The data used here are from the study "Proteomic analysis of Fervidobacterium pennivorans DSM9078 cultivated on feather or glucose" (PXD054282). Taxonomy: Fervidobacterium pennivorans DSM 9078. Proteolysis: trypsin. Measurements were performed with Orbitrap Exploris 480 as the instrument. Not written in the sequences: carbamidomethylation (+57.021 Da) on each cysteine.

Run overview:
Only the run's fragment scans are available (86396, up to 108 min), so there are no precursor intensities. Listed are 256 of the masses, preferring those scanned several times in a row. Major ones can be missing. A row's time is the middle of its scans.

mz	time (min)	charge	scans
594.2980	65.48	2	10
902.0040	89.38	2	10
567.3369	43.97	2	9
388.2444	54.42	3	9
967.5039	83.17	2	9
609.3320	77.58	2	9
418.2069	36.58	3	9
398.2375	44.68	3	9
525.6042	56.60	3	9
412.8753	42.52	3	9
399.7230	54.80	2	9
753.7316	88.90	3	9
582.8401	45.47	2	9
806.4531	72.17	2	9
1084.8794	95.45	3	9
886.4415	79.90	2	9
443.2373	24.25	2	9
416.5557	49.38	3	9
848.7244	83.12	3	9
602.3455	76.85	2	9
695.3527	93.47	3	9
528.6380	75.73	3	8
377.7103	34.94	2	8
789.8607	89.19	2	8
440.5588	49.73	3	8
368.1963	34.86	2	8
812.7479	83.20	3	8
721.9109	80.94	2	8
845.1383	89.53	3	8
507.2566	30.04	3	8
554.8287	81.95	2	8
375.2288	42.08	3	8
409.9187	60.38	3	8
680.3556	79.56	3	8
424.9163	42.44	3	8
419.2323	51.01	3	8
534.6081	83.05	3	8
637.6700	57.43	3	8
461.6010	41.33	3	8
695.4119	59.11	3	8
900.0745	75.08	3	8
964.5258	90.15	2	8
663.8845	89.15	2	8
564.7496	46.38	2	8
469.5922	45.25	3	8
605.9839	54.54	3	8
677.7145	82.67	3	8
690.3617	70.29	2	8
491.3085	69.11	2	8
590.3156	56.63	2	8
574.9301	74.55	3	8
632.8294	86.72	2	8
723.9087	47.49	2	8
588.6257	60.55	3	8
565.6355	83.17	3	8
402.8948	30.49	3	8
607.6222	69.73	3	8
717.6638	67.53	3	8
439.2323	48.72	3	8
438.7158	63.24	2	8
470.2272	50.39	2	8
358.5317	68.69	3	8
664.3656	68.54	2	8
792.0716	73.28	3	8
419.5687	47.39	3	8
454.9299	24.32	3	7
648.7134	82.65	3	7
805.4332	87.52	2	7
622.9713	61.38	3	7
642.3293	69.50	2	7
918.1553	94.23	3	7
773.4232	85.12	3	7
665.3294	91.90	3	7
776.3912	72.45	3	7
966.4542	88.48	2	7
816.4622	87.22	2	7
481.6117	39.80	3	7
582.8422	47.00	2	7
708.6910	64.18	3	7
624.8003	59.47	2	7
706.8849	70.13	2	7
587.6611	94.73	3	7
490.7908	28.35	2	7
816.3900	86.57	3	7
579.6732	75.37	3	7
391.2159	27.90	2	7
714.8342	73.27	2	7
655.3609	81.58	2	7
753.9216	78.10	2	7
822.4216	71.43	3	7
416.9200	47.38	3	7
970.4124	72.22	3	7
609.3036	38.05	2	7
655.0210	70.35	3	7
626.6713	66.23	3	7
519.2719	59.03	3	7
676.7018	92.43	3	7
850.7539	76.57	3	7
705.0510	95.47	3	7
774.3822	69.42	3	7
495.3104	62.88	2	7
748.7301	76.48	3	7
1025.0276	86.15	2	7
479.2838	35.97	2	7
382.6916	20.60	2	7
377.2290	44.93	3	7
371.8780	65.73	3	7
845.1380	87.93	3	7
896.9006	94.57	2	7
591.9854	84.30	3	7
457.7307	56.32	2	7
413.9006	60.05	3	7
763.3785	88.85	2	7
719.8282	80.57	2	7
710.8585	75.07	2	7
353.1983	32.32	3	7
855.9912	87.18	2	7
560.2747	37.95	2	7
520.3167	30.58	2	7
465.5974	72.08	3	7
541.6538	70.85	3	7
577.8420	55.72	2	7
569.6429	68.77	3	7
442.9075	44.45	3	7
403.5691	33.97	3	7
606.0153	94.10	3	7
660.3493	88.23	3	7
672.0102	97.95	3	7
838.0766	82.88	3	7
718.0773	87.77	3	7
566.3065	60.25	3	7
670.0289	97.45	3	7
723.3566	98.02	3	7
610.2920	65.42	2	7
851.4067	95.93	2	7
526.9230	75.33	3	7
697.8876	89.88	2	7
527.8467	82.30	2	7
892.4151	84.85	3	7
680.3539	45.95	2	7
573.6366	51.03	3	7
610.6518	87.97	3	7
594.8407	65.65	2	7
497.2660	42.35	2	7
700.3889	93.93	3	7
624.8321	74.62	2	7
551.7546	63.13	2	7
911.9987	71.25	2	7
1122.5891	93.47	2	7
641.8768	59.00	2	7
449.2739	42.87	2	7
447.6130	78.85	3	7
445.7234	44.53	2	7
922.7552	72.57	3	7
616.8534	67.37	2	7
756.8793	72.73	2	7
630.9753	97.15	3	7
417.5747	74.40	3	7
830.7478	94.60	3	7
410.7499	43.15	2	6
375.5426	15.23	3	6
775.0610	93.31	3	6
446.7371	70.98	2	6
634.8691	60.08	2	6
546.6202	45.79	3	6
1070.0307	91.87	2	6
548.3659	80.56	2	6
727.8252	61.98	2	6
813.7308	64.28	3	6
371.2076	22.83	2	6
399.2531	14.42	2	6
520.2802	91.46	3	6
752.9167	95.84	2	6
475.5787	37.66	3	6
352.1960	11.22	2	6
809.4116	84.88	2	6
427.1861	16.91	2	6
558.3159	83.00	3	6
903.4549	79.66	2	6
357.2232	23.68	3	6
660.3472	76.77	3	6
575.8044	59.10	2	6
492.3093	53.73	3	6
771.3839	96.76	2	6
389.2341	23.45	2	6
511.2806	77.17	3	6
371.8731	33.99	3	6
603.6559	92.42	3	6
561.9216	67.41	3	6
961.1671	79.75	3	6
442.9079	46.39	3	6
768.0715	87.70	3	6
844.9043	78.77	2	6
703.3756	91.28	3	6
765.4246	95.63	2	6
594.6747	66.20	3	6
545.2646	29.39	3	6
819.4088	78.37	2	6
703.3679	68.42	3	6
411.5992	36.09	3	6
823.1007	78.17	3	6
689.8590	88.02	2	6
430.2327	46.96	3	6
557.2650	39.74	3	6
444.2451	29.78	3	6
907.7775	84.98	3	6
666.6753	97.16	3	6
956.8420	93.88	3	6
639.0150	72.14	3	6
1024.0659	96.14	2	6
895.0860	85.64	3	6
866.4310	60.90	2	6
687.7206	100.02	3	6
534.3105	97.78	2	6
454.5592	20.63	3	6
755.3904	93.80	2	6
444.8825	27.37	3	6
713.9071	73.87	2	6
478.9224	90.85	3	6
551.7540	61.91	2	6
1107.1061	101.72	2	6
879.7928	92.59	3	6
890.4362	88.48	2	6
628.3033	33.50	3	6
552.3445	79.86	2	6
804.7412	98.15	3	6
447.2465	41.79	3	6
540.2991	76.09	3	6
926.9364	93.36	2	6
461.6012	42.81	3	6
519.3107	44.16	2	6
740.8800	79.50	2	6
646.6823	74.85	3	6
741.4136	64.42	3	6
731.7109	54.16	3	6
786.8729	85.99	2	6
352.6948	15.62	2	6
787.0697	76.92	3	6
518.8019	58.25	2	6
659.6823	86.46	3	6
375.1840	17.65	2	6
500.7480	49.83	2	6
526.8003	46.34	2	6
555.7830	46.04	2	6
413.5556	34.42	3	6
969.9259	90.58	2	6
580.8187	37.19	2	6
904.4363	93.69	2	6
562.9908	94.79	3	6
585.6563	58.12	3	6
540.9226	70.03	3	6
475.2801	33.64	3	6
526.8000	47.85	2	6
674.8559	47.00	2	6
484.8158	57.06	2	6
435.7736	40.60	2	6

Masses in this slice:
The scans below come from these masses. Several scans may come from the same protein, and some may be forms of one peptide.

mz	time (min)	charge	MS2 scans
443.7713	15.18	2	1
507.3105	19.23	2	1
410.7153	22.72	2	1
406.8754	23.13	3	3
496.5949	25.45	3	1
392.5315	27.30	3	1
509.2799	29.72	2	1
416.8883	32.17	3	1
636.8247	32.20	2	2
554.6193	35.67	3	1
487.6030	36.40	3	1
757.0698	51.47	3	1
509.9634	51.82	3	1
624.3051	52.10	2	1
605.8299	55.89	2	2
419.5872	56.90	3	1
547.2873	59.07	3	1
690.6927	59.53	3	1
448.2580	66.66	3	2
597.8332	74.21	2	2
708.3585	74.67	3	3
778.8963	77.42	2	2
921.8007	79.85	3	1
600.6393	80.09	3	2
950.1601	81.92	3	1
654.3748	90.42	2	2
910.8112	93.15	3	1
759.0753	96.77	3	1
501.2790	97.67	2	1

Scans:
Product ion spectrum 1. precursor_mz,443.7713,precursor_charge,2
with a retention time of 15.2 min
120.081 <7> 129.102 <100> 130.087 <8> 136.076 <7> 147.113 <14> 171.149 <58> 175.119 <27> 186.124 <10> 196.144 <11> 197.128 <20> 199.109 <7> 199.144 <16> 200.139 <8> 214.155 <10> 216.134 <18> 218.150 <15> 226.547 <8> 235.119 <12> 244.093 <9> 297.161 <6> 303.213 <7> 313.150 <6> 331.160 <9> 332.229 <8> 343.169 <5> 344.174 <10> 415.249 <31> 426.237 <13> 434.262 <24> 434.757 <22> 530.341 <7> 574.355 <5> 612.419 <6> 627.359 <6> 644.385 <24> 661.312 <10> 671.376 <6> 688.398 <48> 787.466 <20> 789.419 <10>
Annotated peaks:
- y1 +K, 147.113
- y3 +GK, 332.229
- y5 +EL, 574.355
- y6 +N, 688.398
- y7 +V, 787.466
- b2 +VV, 199.144
- y1-H2O, 129.102
- y1-NH3, 130.087
- y6-NH3, 671.376
- a2, 171.149
Proposed peptides: {"VVNELGKK": "99%"}
Protein: DNA gyrase subunit B (gyrB, H9UCD7)

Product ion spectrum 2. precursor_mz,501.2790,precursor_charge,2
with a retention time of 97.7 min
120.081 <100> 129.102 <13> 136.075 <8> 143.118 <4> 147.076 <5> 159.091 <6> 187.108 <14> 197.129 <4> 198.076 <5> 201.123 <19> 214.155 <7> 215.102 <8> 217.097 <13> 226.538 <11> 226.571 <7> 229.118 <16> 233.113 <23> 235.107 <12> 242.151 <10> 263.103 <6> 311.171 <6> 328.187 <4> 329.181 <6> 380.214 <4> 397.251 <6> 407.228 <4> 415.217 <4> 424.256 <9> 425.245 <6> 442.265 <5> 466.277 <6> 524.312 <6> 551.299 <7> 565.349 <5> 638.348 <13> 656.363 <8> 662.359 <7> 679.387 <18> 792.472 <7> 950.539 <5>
Annotated peaks:
- y2 +DV, 233.113
- b2 +QL, 242.151
- b3 +S, 329.181
- b4 +L, 442.265
- b6 +VD, 656.363
- y2-H2O, 215.102
- y3-H2O, 328.187
- b3-H2O, 311.171
- b4-H2O, 424.256
- b4-NH3, 425.245
- b5-NH3, 524.312
- b6-H2O, 638.348
- a2, 214.155
- internal-SLVD, 415.217
Proposed peptides: {"QLSLVDLDV": "90%"}
Protein: DNA gyrase subunit B (gyrB, H9UCD7)

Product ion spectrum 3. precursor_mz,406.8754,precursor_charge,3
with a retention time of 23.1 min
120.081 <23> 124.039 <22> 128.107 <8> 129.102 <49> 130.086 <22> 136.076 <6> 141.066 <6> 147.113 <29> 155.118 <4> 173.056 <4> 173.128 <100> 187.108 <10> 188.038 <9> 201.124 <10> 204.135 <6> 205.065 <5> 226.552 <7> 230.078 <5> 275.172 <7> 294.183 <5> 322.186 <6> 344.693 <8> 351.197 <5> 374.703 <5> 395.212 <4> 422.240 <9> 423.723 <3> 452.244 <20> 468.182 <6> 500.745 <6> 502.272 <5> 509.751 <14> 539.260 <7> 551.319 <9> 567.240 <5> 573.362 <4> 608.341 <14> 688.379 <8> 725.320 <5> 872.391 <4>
Annotated peaks:
- y1 +K, 147.113
- y2 +F, 294.183
- y5 +VTG, 551.319
- y6 +H, 688.379
- y6^2+, 344.693
- y7^2+ +T, 395.212
- y8^2+ +G, 423.723
- y10^2+ +DG, 509.751
- b2 +TV, 201.124
- y1-H2O, 129.102
- y1-NH3, 130.086
- y10-H2O^2+, 500.745
- a2, 173.128
- internal-DG, 173.056
- internal-DGG, 230.078
- Imm-F, 120.081
Proposed peptides: {"TVDGGTHVTGFK": "99%"}
Protein: DNA gyrase subunit B (gyrB, H9UCD7)

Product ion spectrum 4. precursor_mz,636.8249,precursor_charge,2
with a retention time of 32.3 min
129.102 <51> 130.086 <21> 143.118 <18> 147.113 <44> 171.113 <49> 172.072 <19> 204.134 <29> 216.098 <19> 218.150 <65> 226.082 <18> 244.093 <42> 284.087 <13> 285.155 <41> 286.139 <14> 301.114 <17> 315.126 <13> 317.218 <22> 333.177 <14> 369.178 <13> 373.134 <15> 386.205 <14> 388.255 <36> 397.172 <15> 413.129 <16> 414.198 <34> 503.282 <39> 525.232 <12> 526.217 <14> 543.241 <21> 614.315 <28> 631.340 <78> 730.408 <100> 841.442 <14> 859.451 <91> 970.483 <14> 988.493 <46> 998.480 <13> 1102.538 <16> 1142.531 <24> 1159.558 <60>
Annotated peaks:
- y1 +K, 147.113
- y2 +A, 218.150
- y3 +V, 317.218
- y4 +A, 388.255
- y5 +D, 503.282
- y6 +Q, 631.340
- y7 +V, 730.408
- y8 +E, 859.451
- y9 +E, 988.493
- y10 +N, 1102.538
- y11 +G, 1159.558
- b2 +LG, 171.113
- b3 +N, 285.155
- b4 +E, 414.198
- b5 +E, 543.241
- y1-H2O, 129.102
- y1-NH3, 130.086
- y6-NH3, 614.315
- y8-H2O, 841.442
- y9-H2O, 970.483
- y11-NH3, 1142.531
- b4-NH3, 397.172
- b5-H2O, 525.232
- b5-NH3, 526.217
- a2, 143.118
- a4, 386.205
- internal-GN, 172.072
- internal-NE-CO, 216.098
- internal-NE-H2O, 226.082
- internal-NE, 244.093
- internal-DAV, 286.139
- internal-GNE, 301.114
- internal-NEE, 373.134
Proposed peptides: {"LGNEEVQDAVAK": "99%"}
Protein: DNA gyrase subunit B (gyrB, H9UCD7)

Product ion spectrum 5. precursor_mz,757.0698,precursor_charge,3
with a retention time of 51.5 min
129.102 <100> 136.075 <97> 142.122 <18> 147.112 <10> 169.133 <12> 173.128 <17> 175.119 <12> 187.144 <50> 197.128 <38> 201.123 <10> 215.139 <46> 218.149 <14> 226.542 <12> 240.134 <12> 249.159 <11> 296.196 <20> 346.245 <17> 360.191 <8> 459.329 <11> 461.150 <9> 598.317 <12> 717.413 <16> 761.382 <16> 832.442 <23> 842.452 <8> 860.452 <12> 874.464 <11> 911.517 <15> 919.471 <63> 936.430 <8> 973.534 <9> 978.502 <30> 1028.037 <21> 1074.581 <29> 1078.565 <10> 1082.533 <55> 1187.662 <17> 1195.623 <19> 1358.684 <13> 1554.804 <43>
Annotated peaks:
- y1 +K, 147.112
- y2 +A, 218.149
- y3 +K, 346.245
- y4 +L, 459.329
- y6 +EE, 717.413
- y7 +D, 832.442
- y8 +S, 919.471
- y9 +Y, 1082.533
- y10 +L, 1195.623
- y10^2+, 598.317
- y11 +Y, 1358.684
- y13 +PV, 1554.804
- y17^2+, 978.502
- y18^2+ +V, 1028.037
- y19^2+ +T, 1078.565
- b2 +LT, 215.139
- b9, 911.517
- b10 +Y, 1074.581
- b11 +L, 1187.662
- y1-H2O, 129.102
- y2-NH3, 201.123
- b2-H2O, 197.128
- b3-H2O, 296.196
- a2, 187.144
- internal-PVY, 360.191
- internal-SDEE, 461.150
- Imm-Y, 136.075
Proposed peptides: {"LTVSGEKPVYLYSDEELKAK": "99%"}
Protein: DNA gyrase subunit B (gyrB, H9UCD7)

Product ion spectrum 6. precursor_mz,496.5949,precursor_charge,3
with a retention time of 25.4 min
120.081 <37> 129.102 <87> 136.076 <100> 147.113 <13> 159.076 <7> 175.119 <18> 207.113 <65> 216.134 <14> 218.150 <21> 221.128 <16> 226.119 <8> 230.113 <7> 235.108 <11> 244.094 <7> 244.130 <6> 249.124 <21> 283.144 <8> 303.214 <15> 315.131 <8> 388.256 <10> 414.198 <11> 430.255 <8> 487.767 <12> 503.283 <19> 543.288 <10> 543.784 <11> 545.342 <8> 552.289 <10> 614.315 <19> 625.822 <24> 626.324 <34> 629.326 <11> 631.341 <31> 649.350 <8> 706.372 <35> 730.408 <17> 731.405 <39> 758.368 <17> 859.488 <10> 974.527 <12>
Against scan 4, this peptide measures about 215.13 Da heavier. Recurring here: that scan's y1, y2, y4, y5, y6 and y7. Shifted by that mass: scan 4's b4 to 629.326 (b6 here), b5 to 758.368 (b7 here).
Annotated peaks:
- y1 +K, 147.113
- y2 +A, 218.150
- y4 +AV, 388.256
- y5 +D, 503.283
- y6 +Q, 631.341
- y7 +V, 730.408
- b2 +SK, 216.134
- b6, 629.326
- b7 +E, 758.368
- y1-H2O, 129.102
- y6-NH3, 614.315
- internal-QDA, 315.131
- internal-LGNE, 414.198
Proposed peptides: {"SKLGNEEVQDAVAK": "99%"}
Protein: DNA gyrase subunit B (gyrB, H9UCD7)

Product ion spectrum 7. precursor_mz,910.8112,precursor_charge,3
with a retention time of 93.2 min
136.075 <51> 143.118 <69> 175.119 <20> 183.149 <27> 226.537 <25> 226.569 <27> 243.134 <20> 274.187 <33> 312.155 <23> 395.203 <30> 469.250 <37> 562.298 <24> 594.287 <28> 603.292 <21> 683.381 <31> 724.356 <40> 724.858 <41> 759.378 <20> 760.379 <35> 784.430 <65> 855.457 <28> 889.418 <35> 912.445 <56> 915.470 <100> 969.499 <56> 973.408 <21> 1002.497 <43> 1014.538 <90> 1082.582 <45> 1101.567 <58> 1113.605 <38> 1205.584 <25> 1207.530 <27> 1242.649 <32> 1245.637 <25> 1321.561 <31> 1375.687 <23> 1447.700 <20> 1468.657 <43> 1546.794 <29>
Annotated peaks:
- y5, 469.250
- y7 +TL, 683.381
- y8 +T, 784.430
- y9 +M, 915.470
- y10 +V, 1014.538
- y11 +V, 1113.605
- y12 +E, 1242.649
- b14, 1375.687
- a2, 143.118
- internal-PVD, 312.155
- internal-PVDIH, 562.298
Proposed peptides: {"GIPVDIHPETGTSALEVVMTTLHAGGK": "90%"}
Protein: DNA gyrase subunit B (gyrB, H9UCD7)

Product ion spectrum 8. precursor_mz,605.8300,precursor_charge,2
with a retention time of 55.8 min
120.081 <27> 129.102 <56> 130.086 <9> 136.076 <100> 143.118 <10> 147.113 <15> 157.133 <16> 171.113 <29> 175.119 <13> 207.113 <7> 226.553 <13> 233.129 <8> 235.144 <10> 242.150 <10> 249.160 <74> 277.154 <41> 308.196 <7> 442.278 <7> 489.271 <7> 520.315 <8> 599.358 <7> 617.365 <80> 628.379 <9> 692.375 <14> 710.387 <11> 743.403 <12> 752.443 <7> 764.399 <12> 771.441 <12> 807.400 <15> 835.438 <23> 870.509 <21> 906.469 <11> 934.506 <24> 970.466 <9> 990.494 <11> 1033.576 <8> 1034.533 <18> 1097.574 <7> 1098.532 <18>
Annotated peaks:
- y1 +K, 147.113
- y4 +PLY, 520.315
- y5 +P, 617.365
- y6 +M(ox), 764.399
- y7 +A, 835.438
- y8 +V, 934.506
- y9 +Y, 1097.574
- b2 +IY, 277.154
- y1-H2O, 129.102
- y1-NH3, 130.086
- y7-CH4SO, 771.441
- y8-CH4SO, 870.509
- y9-CH4SO, 1033.576
- a2, 249.160
- internal-VA-CO, 143.118
- internal-VA, 171.113
- internal-PPL, 308.196
- Imm-Y, 136.076
Proposed peptides: {"IYVAM(ox)PPLYK": "99%"}
Protein: DNA gyrase subunit B (gyrB, H9UCD7)

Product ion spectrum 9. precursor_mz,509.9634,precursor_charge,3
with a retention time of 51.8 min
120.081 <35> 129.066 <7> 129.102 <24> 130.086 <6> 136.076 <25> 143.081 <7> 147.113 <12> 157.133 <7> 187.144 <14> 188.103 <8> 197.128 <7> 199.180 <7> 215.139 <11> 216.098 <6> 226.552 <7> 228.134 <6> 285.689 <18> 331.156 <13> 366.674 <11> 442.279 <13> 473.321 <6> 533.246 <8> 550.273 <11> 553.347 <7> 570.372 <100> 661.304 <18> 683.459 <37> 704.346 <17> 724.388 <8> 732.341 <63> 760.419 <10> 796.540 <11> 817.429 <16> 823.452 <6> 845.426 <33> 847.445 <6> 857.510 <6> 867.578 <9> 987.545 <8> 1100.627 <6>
Annotated peaks:
- y1 +K, 147.113
- y4 +LRG, 473.321
- y5 +P, 570.372
- y5^2+, 285.689
- y6 +L, 683.459
- y7 +I, 796.540
- y8 +A, 867.578
- b4, 533.246
- b5 +Q, 661.304
- b5^2+, 331.156
- b6 +A, 732.341
- b6^2+, 366.674
- b7 +I, 845.426
- y1-H2O, 129.102
- y1-NH3, 130.086
- y5-NH3, 553.347
- a6, 704.346
- a7, 817.429
- Imm-F, 120.081
Proposed peptides: {"DRNFQAILPLRGK": "99%"}
Protein: DNA gyrase subunit B (gyrB, H9UCD7)

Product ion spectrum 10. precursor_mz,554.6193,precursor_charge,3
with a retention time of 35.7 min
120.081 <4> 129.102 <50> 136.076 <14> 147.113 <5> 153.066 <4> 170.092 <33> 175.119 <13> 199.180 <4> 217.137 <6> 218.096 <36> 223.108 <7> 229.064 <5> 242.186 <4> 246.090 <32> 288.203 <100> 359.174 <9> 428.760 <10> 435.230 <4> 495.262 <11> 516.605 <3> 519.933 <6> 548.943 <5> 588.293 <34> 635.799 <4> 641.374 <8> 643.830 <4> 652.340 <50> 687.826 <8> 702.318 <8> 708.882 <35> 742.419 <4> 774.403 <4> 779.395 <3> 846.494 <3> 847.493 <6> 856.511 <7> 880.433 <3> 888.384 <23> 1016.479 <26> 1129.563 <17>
Annotated peaks:
- y1 +R, 175.119
- y2 +L, 288.203
- y8^2+, 495.262
- y10^2+ +GE, 588.293
- y11^2+ +K, 652.340
- y11^3+, 435.230
- y12^2+ +I, 708.882
- y13^2+ +M, 774.403
- y13^3+, 516.605
- b2 +NM, 246.090
- b3 +I, 359.174
- b12^2+, 687.826
- y11-NH3^2+, 643.830
- b2-NH3, 229.064
- a2, 218.096
- prec-NH3^3+, 548.943
- internal-IK, 242.186
- internal-PFRGED, 702.318
- Imm-F, 120.081
Proposed peptides: {"NMIKGEPFRGEDLR": "99%"}
Protein: DNA gyrase subunit B (gyrB, H9UCD7)

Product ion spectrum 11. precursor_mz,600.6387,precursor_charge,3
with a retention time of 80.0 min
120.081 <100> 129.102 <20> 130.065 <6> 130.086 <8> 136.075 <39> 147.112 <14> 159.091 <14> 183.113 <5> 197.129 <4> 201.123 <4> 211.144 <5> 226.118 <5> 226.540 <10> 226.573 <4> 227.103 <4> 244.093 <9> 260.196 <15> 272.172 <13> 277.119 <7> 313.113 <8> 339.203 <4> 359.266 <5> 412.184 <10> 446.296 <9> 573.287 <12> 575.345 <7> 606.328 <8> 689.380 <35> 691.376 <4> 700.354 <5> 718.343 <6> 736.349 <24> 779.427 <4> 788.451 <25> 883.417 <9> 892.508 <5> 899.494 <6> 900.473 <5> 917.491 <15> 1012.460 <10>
Annotated peaks:
- y1 +K, 147.112
- y2 +L, 260.196
- y3 +V, 359.266
- y4 +S, 446.296
- y6 +NE, 689.380
- y7 +V, 788.451
- y8 +E, 917.491
- b5, 573.287
- b6 +Y, 736.349
- b7 +F, 883.417
- b8 +E, 1012.460
- y1-H2O, 129.102
- y1-NH3, 130.086
- y8-NH3, 900.473
- b2-H2O, 226.118
- b2-NH3, 227.103
- b3-H2O, 339.203
- b6-H2O, 718.343
- internal-NE, 244.093
- internal-FE, 277.119
- Imm-F, 120.081
- Imm-Y, 136.075
Proposed peptides: {"DKLTDYFEVNESVLK": "99%"}
Protein: DNA gyrase subunit B (gyrB, H9UCD7)

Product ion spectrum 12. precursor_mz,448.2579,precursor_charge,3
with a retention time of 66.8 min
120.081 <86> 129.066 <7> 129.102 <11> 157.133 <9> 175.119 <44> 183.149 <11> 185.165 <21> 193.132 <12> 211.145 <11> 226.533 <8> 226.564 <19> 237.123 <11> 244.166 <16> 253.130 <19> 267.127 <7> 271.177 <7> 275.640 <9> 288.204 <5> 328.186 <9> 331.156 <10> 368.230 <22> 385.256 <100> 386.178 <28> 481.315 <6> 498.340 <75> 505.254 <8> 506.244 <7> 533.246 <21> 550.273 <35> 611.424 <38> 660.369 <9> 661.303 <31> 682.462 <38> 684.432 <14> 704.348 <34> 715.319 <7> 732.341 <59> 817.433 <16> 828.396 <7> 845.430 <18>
Against scan 9, this peptide measures about 185.12 Da lighter. Recurring here: that scan's b4, b5, b5^2+, b6 and b7. Moved by the same mass, divided by the ion's charge: scan 9's y4 to 288.204 (y2 here), y5 to 385.256 (y3 here), y5^2+ to 193.132 (y3^2+ here), y6 to 498.340 (y4 here), y7 to 611.424 (y5 here).
Annotated peaks:
- y1 +R, 175.119
- y2 +L, 288.204
- y3 +P, 385.256
- y3^2+, 193.132
- y4 +L, 498.340
- y5 +I, 611.424
- y6 +A, 682.462
- b3 +DRN, 386.178
- b4 +F, 533.246
- b4^2+, 267.127
- b5 +Q, 661.303
- b5^2+, 331.156
- b6 +A, 732.341
- b7 +I, 845.430
- y2-NH3, 271.177
- y3-NH3, 368.230
- y4-NH3, 481.315
- b6-NH3, 715.319
- b7-NH3, 828.396
- a4, 505.254
- a6, 704.348
- a7, 817.433
- internal-LP-CO, 183.149
- internal-LP, 211.145
- Imm-F, 120.081
Proposed peptides: {"DRNFQAILPLR": "99%"}
Protein: DNA gyrase subunit B (gyrB, H9UCD7)

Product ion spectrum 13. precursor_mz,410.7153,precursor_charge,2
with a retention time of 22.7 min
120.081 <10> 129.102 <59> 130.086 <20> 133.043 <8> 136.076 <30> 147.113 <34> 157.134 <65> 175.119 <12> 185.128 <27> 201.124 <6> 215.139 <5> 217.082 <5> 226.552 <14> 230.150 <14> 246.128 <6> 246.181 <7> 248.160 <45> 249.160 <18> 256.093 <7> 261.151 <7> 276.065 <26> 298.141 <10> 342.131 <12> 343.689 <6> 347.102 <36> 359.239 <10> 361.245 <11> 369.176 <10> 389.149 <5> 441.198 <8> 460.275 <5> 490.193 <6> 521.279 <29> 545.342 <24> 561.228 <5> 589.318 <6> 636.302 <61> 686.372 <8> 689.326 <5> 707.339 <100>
Annotated peaks:
- y1 +K, 147.113
- y2 +T, 248.160
- y3 +I, 361.245
- y4 +C, 521.279
- y5 +D, 636.302
- y6 +A, 707.339
- b2 +LA, 185.128
- y1-H2O, 129.102
- y1-NH3, 130.086
- y2-H2O, 230.150
- y6-H2O, 689.326
- a2, 157.134
- internal-IT, 215.139
- internal-DC, 276.065
- internal-ADC, 347.102
- internal-DCI, 389.149
- internal-DCIT, 490.193
- Imm-C(cam), 133.043
Proposed peptides: {"LADCITK": "99%"}
Protein: DNA gyrase subunit B (gyrB, H9UCD7)

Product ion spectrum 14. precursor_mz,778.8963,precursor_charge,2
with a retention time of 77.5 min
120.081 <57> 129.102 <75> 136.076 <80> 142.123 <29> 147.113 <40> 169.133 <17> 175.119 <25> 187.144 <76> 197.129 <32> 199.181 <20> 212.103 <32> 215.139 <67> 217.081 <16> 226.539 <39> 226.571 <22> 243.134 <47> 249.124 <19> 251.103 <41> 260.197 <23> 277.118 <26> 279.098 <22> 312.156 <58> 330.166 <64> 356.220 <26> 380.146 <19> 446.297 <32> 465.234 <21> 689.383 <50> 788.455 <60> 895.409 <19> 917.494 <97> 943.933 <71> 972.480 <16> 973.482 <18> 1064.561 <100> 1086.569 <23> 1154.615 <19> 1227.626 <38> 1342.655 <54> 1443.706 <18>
Against scan 11, this peptide measures about 243.12 Da lighter. The peaks in common include scan 11's y1, y2, y4, y6, y7 and y8. Moved by the same mass: that scan's b5 to 330.166 (b3 here).
Annotated peaks:
- y1 +K, 147.113
- y2 +L, 260.197
- y4 +SV, 446.297
- y6 +NE, 689.383
- y7 +V, 788.455
- y8 +E, 917.494
- y9 +F, 1064.561
- y10 +Y, 1227.626
- y11 +D, 1342.655
- y12 +T, 1443.706
- b2 +LT, 215.139
- b3 +D, 330.166
- y1-H2O, 129.102
- b2-H2O, 197.129
- b3-H2O, 312.156
- a2, 187.144
- internal-TD, 217.081
- internal-FE-CO, 249.124
- internal-DY-CO, 251.103
- internal-FE, 277.118
- internal-DY, 279.098
- internal-TDY, 380.146
- Imm-F, 120.081
- Imm-Y, 136.076
Proposed peptides: {"LTDYFEVNESVLK": "99%"}
Protein: DNA gyrase subunit B (gyrB, H9UCD7)

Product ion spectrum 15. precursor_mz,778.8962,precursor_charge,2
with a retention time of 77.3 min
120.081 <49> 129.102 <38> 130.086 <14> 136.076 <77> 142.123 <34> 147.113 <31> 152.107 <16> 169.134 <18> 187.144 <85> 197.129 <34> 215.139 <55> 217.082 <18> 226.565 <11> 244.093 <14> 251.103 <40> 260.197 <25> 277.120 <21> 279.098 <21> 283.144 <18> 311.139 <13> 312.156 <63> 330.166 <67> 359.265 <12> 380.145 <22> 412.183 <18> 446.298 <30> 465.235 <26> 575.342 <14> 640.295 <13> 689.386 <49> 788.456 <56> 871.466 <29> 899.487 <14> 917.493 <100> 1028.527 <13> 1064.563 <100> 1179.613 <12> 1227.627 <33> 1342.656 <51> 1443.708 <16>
Same precursor as scan 14 and at about the same time. Shared peaks include scan 14's y4, y6, y7, y8, y9, y10, y11 and y12.
Annotated peaks:
- y1 +K, 147.113
- y2 +L, 260.197
- y3 +V, 359.265
- y4 +S, 446.298
- y5 +E, 575.342
- y6 +N, 689.386
- y7 +V, 788.456
- y8 +E, 917.493
- y9 +F, 1064.563
- y10 +Y, 1227.627
- y11 +D, 1342.656
- y12 +T, 1443.708
- b2 +LT, 215.139
- b3 +D, 330.166
- b5 +YF, 640.295
- y1-H2O, 129.102
- y1-NH3, 130.086
- y8-H2O, 899.487
- b2-H2O, 197.129
- b3-H2O, 312.156
- a2, 187.144
- internal-TD, 217.082
- internal-NE, 244.093
- internal-DY-CO, 251.103
- internal-FE, 277.120
- internal-DY, 279.098
- internal-YF-CO, 283.144
- internal-YF, 311.139
- internal-TDY, 380.145
- Imm-F, 120.081
- Imm-Y, 136.076
Proposed peptides: {"LTDYFEVNESVLK": "99%"}
Protein: DNA gyrase subunit B (gyrB, H9UCD7)

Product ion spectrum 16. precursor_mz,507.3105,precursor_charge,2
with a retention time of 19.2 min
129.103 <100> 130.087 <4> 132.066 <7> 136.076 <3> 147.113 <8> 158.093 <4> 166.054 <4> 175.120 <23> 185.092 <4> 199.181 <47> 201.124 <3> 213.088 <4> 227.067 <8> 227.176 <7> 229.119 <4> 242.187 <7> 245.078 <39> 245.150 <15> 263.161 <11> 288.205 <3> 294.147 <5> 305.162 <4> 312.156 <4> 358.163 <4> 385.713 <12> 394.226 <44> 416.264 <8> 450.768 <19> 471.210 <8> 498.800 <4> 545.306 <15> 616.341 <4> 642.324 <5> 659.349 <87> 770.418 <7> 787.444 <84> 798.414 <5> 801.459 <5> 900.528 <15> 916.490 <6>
Annotated peaks:
- y1 +R, 175.120
- y2 +I, 288.205
- y3 +Q, 416.264
- y4 +E, 545.306
- y5 +N, 659.349
- y6 +K, 787.444
- y6^2+, 394.226
- y7 +L, 900.528
- y7^2+, 450.768
- b2 +LL, 227.176
- y1-NH3, 158.093
- y5-NH3, 642.324
- y6-NH3, 770.418
- y6-NH3^2+, 385.713
- a2, 199.181
- prec-NH3^2+, 498.800
- internal-LK, 242.187
Proposed peptides: {"LLKNEQIR": "99%"}
Protein: DNA gyrase subunit B (gyrB, H9UCD7)

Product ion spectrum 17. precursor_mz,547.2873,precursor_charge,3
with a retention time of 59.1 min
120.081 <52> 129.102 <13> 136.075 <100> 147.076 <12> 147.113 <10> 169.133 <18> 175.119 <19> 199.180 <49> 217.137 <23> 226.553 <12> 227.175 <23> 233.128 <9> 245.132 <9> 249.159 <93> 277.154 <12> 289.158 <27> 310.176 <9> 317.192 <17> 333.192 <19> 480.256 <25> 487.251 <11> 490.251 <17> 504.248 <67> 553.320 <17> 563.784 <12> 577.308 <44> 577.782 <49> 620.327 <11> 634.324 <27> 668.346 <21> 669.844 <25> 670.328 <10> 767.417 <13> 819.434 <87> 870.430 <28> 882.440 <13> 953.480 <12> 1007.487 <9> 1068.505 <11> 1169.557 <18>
Annotated peaks:
- y1 +R, 175.119
- y5, 553.320
- y6 +D, 668.346
- y7 +V, 767.417
- y8 +D, 882.440
- y9 +A, 953.480
- y10 +D, 1068.505
- y11 +T, 1169.557
- b2 +II, 227.175
- a2, 199.180
Proposed peptides: {"IIIMTDADVDGAHIR": "99%"}
Protein: DNA gyrase subunit B (gyrB, H9UCD7)

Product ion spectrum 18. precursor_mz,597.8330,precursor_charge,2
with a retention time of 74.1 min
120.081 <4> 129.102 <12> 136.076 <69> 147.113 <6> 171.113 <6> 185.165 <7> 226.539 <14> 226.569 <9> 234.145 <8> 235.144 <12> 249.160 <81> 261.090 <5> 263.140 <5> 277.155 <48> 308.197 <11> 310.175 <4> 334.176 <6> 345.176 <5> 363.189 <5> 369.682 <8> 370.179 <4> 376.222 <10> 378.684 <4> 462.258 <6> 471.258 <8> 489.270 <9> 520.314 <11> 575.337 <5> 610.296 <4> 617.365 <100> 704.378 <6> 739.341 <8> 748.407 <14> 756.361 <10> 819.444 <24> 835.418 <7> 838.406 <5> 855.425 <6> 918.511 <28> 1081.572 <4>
Compared with scan 8, this peptide measures about 15.99 Da lighter. Shared peaks include scan 8's b2, y1, y4 and y5. Shifted by that mass: scan 8's y6 to 748.407, y7 to 819.444, y8 to 918.511, y9 to 1081.572.
Annotated peaks:
- y1 +K, 147.113
- y2 +Y, 310.175
- y4 +PL, 520.314
- y5 +P, 617.365
- y6 +M, 748.407
- y7 +A, 819.444
- y8 +V, 918.511
- y9 +Y, 1081.572
- b2 +IY, 277.155
- b3 +V, 376.222
- y1-H2O, 129.102
- a2, 249.160
- internal-VA, 171.113
- internal-YV-CO, 235.144
- internal-YV, 263.140
- internal-PPL, 308.197
- internal-YVA, 334.176
- internal-PPLY, 471.258
- Imm-Y, 136.076
Proposed peptides: {"IYVAMPPLYK": "99%"}
Protein: DNA gyrase subunit B (gyrB, H9UCD7)
Probable co-eluting peptide: QDIRNEVVMEIVESK/3 at m/z 596.98, with y2 234.145, y3 363.189, y4 462.258, y5 575.337, y6 704.378, b6 756.361, y7 835.418

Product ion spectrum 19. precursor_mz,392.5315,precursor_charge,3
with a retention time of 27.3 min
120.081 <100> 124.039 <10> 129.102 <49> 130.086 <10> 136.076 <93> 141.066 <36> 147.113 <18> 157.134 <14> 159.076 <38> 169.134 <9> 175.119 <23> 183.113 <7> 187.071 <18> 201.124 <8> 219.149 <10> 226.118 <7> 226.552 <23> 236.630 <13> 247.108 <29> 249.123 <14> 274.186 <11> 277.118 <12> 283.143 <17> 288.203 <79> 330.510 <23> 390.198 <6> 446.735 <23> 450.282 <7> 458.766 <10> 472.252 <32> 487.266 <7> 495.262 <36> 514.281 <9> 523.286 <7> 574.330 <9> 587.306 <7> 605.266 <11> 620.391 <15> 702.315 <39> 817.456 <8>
Against scan 10, the neutral mass is about 486.26 Da lighter. The peaks in common include scan 10's y1, y2 and y8^2+.
Annotated peaks:
- y1 +R, 175.119
- y2 +L, 288.203
- y7^2+, 446.735
- y8^2+ +P, 495.262
- y8^3+, 330.510
- b2 +GE, 187.071
- a2, 159.076
- internal-PFRGED, 702.315
- Imm-F, 120.081
Proposed peptides: {"GEPFRGEDLR": "90%"}
Protein: DNA gyrase subunit B (gyrB, H9UCD7)

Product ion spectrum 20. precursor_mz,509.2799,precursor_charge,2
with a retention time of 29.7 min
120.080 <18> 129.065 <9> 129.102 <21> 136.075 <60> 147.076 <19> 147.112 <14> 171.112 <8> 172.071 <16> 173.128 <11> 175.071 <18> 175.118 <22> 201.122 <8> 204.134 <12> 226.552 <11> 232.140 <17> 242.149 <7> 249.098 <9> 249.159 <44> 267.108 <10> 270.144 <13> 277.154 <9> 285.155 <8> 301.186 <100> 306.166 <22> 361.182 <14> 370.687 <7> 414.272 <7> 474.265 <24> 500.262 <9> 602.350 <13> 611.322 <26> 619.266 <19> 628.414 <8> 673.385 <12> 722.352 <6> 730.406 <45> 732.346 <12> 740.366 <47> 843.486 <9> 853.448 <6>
Annotated peaks:
- y1 +K, 147.112
- y2 +G, 204.134
- y3 +P, 301.186
- y4 +L, 414.272
- y6 +ST, 602.350
- y7 +A, 673.385
- y8 +G, 730.406
- y9 +L, 843.486
- b2 +SS, 175.071
- y1-H2O, 129.102
- y5-H2O^2+, 249.159
- b3-H2O, 270.144
- a2, 147.076
- internal-GA, 129.065
- internal-LG, 171.112
- internal-SL-CO, 173.128
- internal-SL, 201.122
- internal-LGA, 242.149
Proposed peptides: {"SSLGASTLPGK": "99%"}
Protein: DNA gyrase subunit B (gyrB, H9UCD7)

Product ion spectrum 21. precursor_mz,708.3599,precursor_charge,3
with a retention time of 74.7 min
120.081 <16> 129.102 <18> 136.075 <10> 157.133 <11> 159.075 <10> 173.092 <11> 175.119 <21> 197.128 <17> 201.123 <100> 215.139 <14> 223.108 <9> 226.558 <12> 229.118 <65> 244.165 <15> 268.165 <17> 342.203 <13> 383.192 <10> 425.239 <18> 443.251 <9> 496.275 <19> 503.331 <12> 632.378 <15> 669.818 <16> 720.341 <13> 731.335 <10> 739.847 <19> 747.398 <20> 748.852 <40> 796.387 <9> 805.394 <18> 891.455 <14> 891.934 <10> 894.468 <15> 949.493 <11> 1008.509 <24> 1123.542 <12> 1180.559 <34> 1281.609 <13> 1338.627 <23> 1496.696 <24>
Annotated peaks:
- y1 +R, 175.119
- y4 +SKL, 503.331
- y5 +E, 632.378
- y6 +D, 747.398
- y7 +F, 894.468
- y8 +N, 1008.509
- y9 +D, 1123.542
- y10 +G, 1180.559
- y11 +T, 1281.609
- y12 +G, 1338.627
- y12^2+, 669.818
- y13^2+ +T, 720.341
- y14 +G, 1496.696
- y14^2+, 748.852
- y15^2+ +I, 805.394
- b2 +DI, 229.118
- b3 +I, 342.203
- b4 +T, 443.251
- y14-H2O^2+, 739.847
- y15-H2O^2+, 796.387
- b4-H2O, 425.239
- b5-H2O, 496.275
- a2, 201.123
- internal-GT, 159.075
- internal-TA, 173.092
- internal-IT-H2O, 197.128
- internal-IT, 215.139
- Imm-F, 120.081
Proposed peptides: {"DIITAIGTGTGDNFDESKLR": "99%"}
Protein: DNA gyrase subunit B (gyrB, H9UCD7)

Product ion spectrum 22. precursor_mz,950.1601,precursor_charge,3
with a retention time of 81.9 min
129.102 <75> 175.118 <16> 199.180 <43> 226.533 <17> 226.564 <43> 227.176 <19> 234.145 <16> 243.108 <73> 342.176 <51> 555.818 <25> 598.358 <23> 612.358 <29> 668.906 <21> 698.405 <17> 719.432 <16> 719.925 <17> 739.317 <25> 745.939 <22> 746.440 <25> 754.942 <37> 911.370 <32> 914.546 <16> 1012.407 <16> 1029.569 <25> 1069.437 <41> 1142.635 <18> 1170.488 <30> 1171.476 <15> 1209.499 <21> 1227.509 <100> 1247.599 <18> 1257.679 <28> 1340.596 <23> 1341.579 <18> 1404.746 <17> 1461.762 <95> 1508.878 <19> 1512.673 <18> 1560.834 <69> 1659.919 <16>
Annotated peaks:
- y2 +SK, 234.145
- y6, 739.317
- y8 +GD, 911.370
- y9 +T, 1012.407
- y10 +G, 1069.437
- y11 +T, 1170.488
- y12 +G, 1227.509
- y13 +I, 1340.596
- y15 +TA, 1512.673
- y23^2+, 1247.599
- b2 +LL, 227.176
- b5 +KNE, 598.358
- b9^2+, 555.818
- b10^2+ +I, 612.358
- b11^2+ +I, 668.906
- b12^2+ +T, 719.432
- b13 +A, 1508.878
- b13^2+, 754.942
- y1-H2O, 129.102
- y12-H2O, 1209.499
- b13-H2O^2+, 745.939
- b13-NH3^2+, 746.440
- a2, 199.180
Proposed peptides: {"LLKNEQIRDIITAIGTGTGDNFDESK": "99%"}
Protein: DNA gyrase subunit B (gyrB, H9UCD7)

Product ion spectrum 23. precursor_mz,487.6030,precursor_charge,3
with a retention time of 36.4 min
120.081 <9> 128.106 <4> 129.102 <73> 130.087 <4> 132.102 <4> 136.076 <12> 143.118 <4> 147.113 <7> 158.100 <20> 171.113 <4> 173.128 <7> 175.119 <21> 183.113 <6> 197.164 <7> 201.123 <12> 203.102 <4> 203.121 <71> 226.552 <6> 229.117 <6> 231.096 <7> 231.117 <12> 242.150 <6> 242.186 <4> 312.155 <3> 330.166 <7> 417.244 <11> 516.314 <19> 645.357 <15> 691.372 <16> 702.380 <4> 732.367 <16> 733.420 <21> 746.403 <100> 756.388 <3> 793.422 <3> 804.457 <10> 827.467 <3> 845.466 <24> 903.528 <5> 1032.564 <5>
Annotated peaks:
- y1 +R, 175.119
- y6, 691.372
- y7 +I, 804.457
- y8 +V, 903.528
- y9 +E, 1032.564
- b2 +VT, 201.123
- b3 +E, 330.166
- b2-H2O, 183.113
- b3-H2O, 312.155
- a2, 173.128
Proposed peptides: {"VTEVEVIGETTKR": "99%"}
Protein: DNA gyrase subunit B (gyrB, H9UCD7)

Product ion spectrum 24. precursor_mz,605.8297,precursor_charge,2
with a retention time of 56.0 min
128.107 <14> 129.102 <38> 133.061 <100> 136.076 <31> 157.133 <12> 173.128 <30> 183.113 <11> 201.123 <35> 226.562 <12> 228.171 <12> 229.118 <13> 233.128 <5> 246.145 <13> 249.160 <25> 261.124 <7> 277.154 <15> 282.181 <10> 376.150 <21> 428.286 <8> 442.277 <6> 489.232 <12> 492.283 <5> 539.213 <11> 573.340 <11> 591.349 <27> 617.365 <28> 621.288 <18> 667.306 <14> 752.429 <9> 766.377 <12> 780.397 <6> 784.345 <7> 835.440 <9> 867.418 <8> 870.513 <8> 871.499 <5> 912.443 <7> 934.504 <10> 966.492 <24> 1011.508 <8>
Same precursor as scan 8 and at about the same time. Recurring here: that scan's b2, y5, y7 and y8.
Annotated peaks:
- y5, 617.365
- y7 +AM(ox), 835.440
- y8 +V, 934.504
- b2 +IY, 277.154
- y1-H2O, 129.102
- y8-CH4SO, 870.513
- a2, 249.160
- Imm-Y, 136.076
Proposed peptides: {"IYVAM(ox)PPLYK": "90%"}
Protein: DNA gyrase subunit B (gyrB, H9UCD7)

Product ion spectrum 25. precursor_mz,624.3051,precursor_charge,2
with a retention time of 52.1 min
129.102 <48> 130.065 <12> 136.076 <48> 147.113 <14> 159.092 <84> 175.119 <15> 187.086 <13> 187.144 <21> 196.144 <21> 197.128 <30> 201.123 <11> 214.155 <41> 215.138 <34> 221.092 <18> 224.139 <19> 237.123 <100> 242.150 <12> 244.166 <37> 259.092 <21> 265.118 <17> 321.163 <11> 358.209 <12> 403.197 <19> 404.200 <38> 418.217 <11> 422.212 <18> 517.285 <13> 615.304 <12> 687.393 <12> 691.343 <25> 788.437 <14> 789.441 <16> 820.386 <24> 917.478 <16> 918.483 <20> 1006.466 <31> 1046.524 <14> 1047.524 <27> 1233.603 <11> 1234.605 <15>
Annotated peaks:
- y1 +K, 147.113
- y2 +P, 244.166
- y3 +N, 358.209
- y6 +TTM, 691.343
- y7 +E, 820.386
- y8 +W, 1006.466
- b2 +QL, 242.150
- y1-H2O, 129.102
- b2-H2O, 224.139
- a2, 214.155
- prec-H2O^2+, 615.304
- Imm-W, 159.092
Proposed peptides: {"QLWETTMNPK": "99%"}
Protein: DNA gyrase subunit B (gyrB, H9UCD7)

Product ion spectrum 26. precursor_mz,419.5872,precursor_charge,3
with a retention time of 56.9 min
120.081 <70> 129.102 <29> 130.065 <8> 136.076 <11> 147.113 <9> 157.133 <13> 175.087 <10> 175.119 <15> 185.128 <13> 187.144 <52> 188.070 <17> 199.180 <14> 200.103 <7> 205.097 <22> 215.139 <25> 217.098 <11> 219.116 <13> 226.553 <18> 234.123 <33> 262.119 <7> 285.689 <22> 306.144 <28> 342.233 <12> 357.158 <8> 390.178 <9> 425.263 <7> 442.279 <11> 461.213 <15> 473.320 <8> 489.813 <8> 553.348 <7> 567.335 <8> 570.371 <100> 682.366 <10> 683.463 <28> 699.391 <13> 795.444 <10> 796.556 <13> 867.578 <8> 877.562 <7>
Compared with scan 9, this peptide measures about 271.13 Da lighter. The peaks in common include scan 9's y1, y4, y5, y5^2+, y6 and y8. Shifted by that mass: scan 9's b4 to 262.119 (b2 here), b5 to 390.178 (b3 here), b6 to 461.213 (b4 here).
Annotated peaks:
- y1 +K, 147.113
- y4 +LRG, 473.320
- y5 +P, 570.371
- y5^2+, 285.689
- y6 +L, 683.463
- y6^2+, 342.233
- y8 +AI, 867.578
- b2 +NF, 262.119
- b3 +Q, 390.178
- b4 +A, 461.213
- y1-H2O, 129.102
- y5-NH3, 553.348
- y9-NH3^2+, 489.813
- a2, 234.123
- internal-AI-CO, 157.133
- internal-AI, 185.128
- internal-QA, 200.103
- Imm-F, 120.081
Proposed peptides: {"NFQAILPLRGK": "99%"}
Protein: DNA gyrase subunit B (gyrB, H9UCD7)

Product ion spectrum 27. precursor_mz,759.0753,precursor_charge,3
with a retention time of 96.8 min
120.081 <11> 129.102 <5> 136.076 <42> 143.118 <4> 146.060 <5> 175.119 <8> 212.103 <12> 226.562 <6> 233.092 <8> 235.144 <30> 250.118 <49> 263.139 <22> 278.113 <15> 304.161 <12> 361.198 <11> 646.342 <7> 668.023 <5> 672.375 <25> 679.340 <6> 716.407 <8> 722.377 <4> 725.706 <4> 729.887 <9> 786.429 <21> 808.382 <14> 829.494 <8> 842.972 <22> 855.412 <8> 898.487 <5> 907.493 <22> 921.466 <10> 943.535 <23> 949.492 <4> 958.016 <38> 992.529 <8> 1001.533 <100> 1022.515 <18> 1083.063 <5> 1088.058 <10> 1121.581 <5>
Annotated peaks:
- y1 +R, 175.119
- y2 +E, 304.161
- y5 +FID, 679.340
- y6 +E, 808.382
- y7 +I, 921.466
- y8 +T, 1022.515
- y9 +V, 1121.581
- b6, 716.407
- b7 +L, 829.494
- b8 +N, 943.535
- Imm-F, 120.081
Proposed peptides: {"LRDLAFLNPNVTIEFIDER": "99%"}
Protein: DNA gyrase subunit B (gyrB, H9UCD7)

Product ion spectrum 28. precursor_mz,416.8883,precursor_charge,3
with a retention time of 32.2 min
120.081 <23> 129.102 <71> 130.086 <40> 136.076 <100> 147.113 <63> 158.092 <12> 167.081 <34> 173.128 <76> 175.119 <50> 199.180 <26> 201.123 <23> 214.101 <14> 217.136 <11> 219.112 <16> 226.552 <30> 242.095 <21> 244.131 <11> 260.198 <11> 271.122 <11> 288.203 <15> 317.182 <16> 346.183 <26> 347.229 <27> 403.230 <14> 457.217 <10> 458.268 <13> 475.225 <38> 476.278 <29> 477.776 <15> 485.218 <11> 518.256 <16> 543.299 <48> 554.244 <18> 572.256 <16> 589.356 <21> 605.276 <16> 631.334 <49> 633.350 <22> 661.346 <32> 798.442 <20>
Annotated peaks:
- y1 +R, 175.119
- y3 +NG, 346.183
- y4 +E, 475.225
- y7 +PLL, 798.442
- y8^2+ +R, 477.776
- y9^2+ +M, 543.299
- b5, 661.346
- y1-NH3, 158.092
- y4-H2O, 457.217
- a5, 633.350
- Imm-Y, 136.076
Proposed peptides: {"YMRPLLENGR": "99%"}
Protein: DNA gyrase subunit B (gyrB, H9UCD7)

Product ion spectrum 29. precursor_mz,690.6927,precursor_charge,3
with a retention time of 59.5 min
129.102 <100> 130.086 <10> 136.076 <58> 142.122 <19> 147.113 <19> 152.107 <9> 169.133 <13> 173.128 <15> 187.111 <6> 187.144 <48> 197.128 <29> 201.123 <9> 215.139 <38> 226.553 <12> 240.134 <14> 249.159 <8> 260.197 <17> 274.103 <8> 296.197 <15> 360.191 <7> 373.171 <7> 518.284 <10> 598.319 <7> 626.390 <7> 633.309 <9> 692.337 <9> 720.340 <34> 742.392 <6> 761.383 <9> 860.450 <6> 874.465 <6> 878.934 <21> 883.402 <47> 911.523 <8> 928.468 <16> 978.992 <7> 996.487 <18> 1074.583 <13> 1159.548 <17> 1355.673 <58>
Relative to scan 5, this peptide measures about 199.13 Da lighter. Recurring here: scan 5's b2, b9, b10 and y1. Moved by the same mass: scan 5's y4 to 260.197 (y2 here), y6 to 518.284 (y4 here), y7 to 633.309 (y5 here), y8 to 720.340 (y6 here), y9 to 883.402 (y7 here).
Annotated peaks:
- y1 +K, 147.113
- y2 +L, 260.197
- y4 +EE, 518.284
- y5 +D, 633.309
- y6 +S, 720.340
- y7 +Y, 883.402
- y8 +L, 996.487
- y9 +Y, 1159.548
- y11 +PV, 1355.673
- y12^2+ +K, 742.392
- y15^2+ +SGE, 878.934
- y16^2+ +V, 928.468
- y17^2+ +T, 978.992
- b2 +LT, 215.139
- b9, 911.523
- b10 +Y, 1074.583
- y1-H2O, 129.102
- y1-NH3, 130.086
- b2-H2O, 197.128
- b3-H2O, 296.197
- a2, 187.144
- internal-TV-CO, 173.128
- internal-TV, 201.123
- internal-SGE, 274.103
- internal-PVY, 360.191
- internal-VSGE, 373.171
- Imm-Y, 136.076
Proposed peptides: {"LTVSGEKPVYLYSDEELK": "99%"}
Protein: DNA gyrase subunit B (gyrB, H9UCD7)

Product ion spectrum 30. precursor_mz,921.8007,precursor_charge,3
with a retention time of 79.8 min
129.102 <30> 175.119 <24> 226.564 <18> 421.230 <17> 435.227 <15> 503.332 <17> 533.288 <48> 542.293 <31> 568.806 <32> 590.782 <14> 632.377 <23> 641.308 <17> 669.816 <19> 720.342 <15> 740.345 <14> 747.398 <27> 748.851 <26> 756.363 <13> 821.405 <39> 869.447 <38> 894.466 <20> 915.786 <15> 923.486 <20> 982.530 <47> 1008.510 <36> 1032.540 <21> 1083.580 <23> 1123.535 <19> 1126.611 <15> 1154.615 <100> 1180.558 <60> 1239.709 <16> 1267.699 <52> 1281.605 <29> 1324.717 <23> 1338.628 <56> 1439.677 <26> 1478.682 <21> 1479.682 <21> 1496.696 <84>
Against scan 21, the neutral mass is about 640.32 Da heavier. Shared peaks include that scan's y9, y10, y11, y12, y12^2+, y13^2+, y14 and y14^2+. Shifted by that mass: that scan's b2 to 869.447 (b7 here), b3 to 982.530 (b8 here), b4 to 1083.580 (b9 here).
Annotated peaks:
- y1 +R, 175.119
- y4 +SKL, 503.332
- y5 +E, 632.377
- y6 +D, 747.398
- y7 +F, 894.466
- y8 +N, 1008.510
- y9 +D, 1123.535
- y10 +G, 1180.558
- y10^2+, 590.782
- y11 +T, 1281.605
- y11^2+, 641.308
- y12 +G, 1338.628
- y12^2+, 669.816
- y13 +T, 1439.677
- y13^2+, 720.342
- y14 +G, 1496.696
- y14^2+, 748.851
- b6, 756.363
- b7 +I, 869.447
- b7^2+, 435.227
- b8 +I, 982.530
- b9 +T, 1083.580
- b9^2+, 542.293
- b10 +A, 1154.615
- b11 +I, 1267.699
- b12 +G, 1324.717
- y14-H2O, 1478.682
- y14-NH3, 1479.682
- y14-NH3^2+, 740.345
- b9-H2O^2+, 533.288
- b10-H2O^2+, 568.806
- a11, 1239.709
Proposed peptides: {"NEQIRDIITAIGTGTGDNFDESKLR": "99%"}
Protein: DNA gyrase subunit B (gyrB, H9UCD7)

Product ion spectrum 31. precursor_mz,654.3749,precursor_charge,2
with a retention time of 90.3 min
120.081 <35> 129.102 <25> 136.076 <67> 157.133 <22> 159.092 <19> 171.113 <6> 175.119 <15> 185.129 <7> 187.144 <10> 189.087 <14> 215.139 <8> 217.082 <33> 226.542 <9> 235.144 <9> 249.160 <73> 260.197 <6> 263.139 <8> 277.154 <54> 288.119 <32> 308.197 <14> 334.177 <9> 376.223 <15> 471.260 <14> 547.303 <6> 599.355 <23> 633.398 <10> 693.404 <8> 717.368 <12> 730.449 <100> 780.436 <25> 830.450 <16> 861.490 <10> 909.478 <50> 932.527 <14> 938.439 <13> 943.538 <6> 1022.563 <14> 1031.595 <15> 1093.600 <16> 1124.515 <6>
Compared with scan 18, the neutral mass is about 113.08 Da heavier. Shared peaks include that scan's b2 and b3. Moved by the same mass: scan 18's y1 to 260.197 (y2 here), y4 to 633.398 (y5 here), y5 to 730.449 (y6 here), y6 to 861.490 (y7 here), y7 to 932.527 (y8 here).
Annotated peaks:
- y2 +KL, 260.197
- y5 +PLY, 633.398
- y6 +P, 730.449
- y7 +M, 861.490
- y8 +A, 932.527
- y9 +V, 1031.595
- b2 +IY, 277.154
- b3 +V, 376.223
- a2, 249.160
- internal-VA, 171.113
- internal-YV-CO, 235.144
- internal-YV, 263.139
- internal-PPL, 308.197
- internal-YVA, 334.177
- internal-PPLY, 471.260
- internal-PPLYK, 599.355
- Imm-Y, 136.076
Proposed peptides: {"IYVAMPPLYKL": "99%"}
Protein: DNA gyrase subunit B (gyrB, H9UCD7)

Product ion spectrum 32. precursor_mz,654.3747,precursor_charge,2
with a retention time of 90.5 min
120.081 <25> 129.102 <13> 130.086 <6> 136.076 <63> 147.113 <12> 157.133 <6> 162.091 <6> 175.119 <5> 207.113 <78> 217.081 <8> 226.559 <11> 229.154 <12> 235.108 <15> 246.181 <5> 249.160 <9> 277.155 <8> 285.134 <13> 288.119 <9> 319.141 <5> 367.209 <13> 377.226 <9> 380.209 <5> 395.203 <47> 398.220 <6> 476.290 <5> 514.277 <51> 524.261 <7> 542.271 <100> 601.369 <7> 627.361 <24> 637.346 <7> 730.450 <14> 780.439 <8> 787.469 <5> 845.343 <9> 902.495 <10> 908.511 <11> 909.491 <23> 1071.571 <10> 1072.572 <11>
Annotated peaks:
- y6, 730.450
- b2 +IY, 277.155
- a2, 249.160
- Imm-Y, 136.076
Proposed peptides: {"IYVAMPPLYKL": "45%", "DIREILEKYK isolated at M+1": "10%"}
The fragments do not clearly separate these candidates.
Protein: DNA gyrase subunit B (gyrB, H9UCD7), if the peptide is right

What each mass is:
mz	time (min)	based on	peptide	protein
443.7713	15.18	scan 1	VVNELGKK	gyrB
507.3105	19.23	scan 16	LLKNEQIR	gyrB
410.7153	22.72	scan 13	LADCITK	gyrB
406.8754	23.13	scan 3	TVDGGTHVTGFK	gyrB
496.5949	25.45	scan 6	SKLGNEEVQDAVAK	gyrB
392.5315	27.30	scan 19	GEPFRGEDLR	gyrB
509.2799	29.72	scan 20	SSLGASTLPGK	gyrB
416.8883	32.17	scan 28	YMRPLLENGR	gyrB
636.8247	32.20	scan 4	LGNEEVQDAVAK	gyrB
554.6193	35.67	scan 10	NMIKGEPFRGEDLR	gyrB
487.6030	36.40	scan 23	VTEVEVIGETTKR	gyrB
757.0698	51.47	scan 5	LTVSGEKPVYLYSDEELKAK	gyrB
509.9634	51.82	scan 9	DRNFQAILPLRGK	gyrB
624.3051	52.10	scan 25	QLWETTMNPK	gyrB
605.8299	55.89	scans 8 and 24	IYVAM(ox)PPLYK	gyrB
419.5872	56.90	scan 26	NFQAILPLRGK	gyrB
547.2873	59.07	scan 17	IIIMTDADVDGAHIR	gyrB
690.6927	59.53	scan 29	LTVSGEKPVYLYSDEELK	gyrB
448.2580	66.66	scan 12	DRNFQAILPLR	gyrB
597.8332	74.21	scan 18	IYVAMPPLYK	gyrB
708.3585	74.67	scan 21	DIITAIGTGTGDNFDESKLR	gyrB
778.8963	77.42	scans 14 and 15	LTDYFEVNESVLK	gyrB
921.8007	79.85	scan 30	NEQIRDIITAIGTGTGDNFDESKLR	gyrB
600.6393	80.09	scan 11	DKLTDYFEVNESVLK	gyrB
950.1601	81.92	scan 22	LLKNEQIRDIITAIGTGTGDNFDESK	gyrB
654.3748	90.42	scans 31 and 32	IYVAMPPLYKL	gyrB
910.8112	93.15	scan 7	GIPVDIHPETGTSALEVVMTTLHAGGK	gyrB
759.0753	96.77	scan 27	LRDLAFLNPNVTIEFIDER	gyrB
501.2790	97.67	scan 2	QLSLVDLDV	gyrB

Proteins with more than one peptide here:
- Scans 1, 2, 3, 4, 5, 6, 7, 8, 9, 10, 11, 12, 13, 14, 15, 16, 17, 18, 19, 20, 21, 22, 23, 24, 25, 26, 27, 28, 29, 30 and 31: 28 peptides of DNA gyrase subunit B (gyrB, H9UCD7). These scans cover residues 85-111, 159-171, 198-216, 281-292, 298-305, 307-320, 343-356, 360-374, 401-418, 442-454, 466-493, 497-511, 521-560, 584-593 and 633-641 of its 641 residues. Scan 32 may belong here too.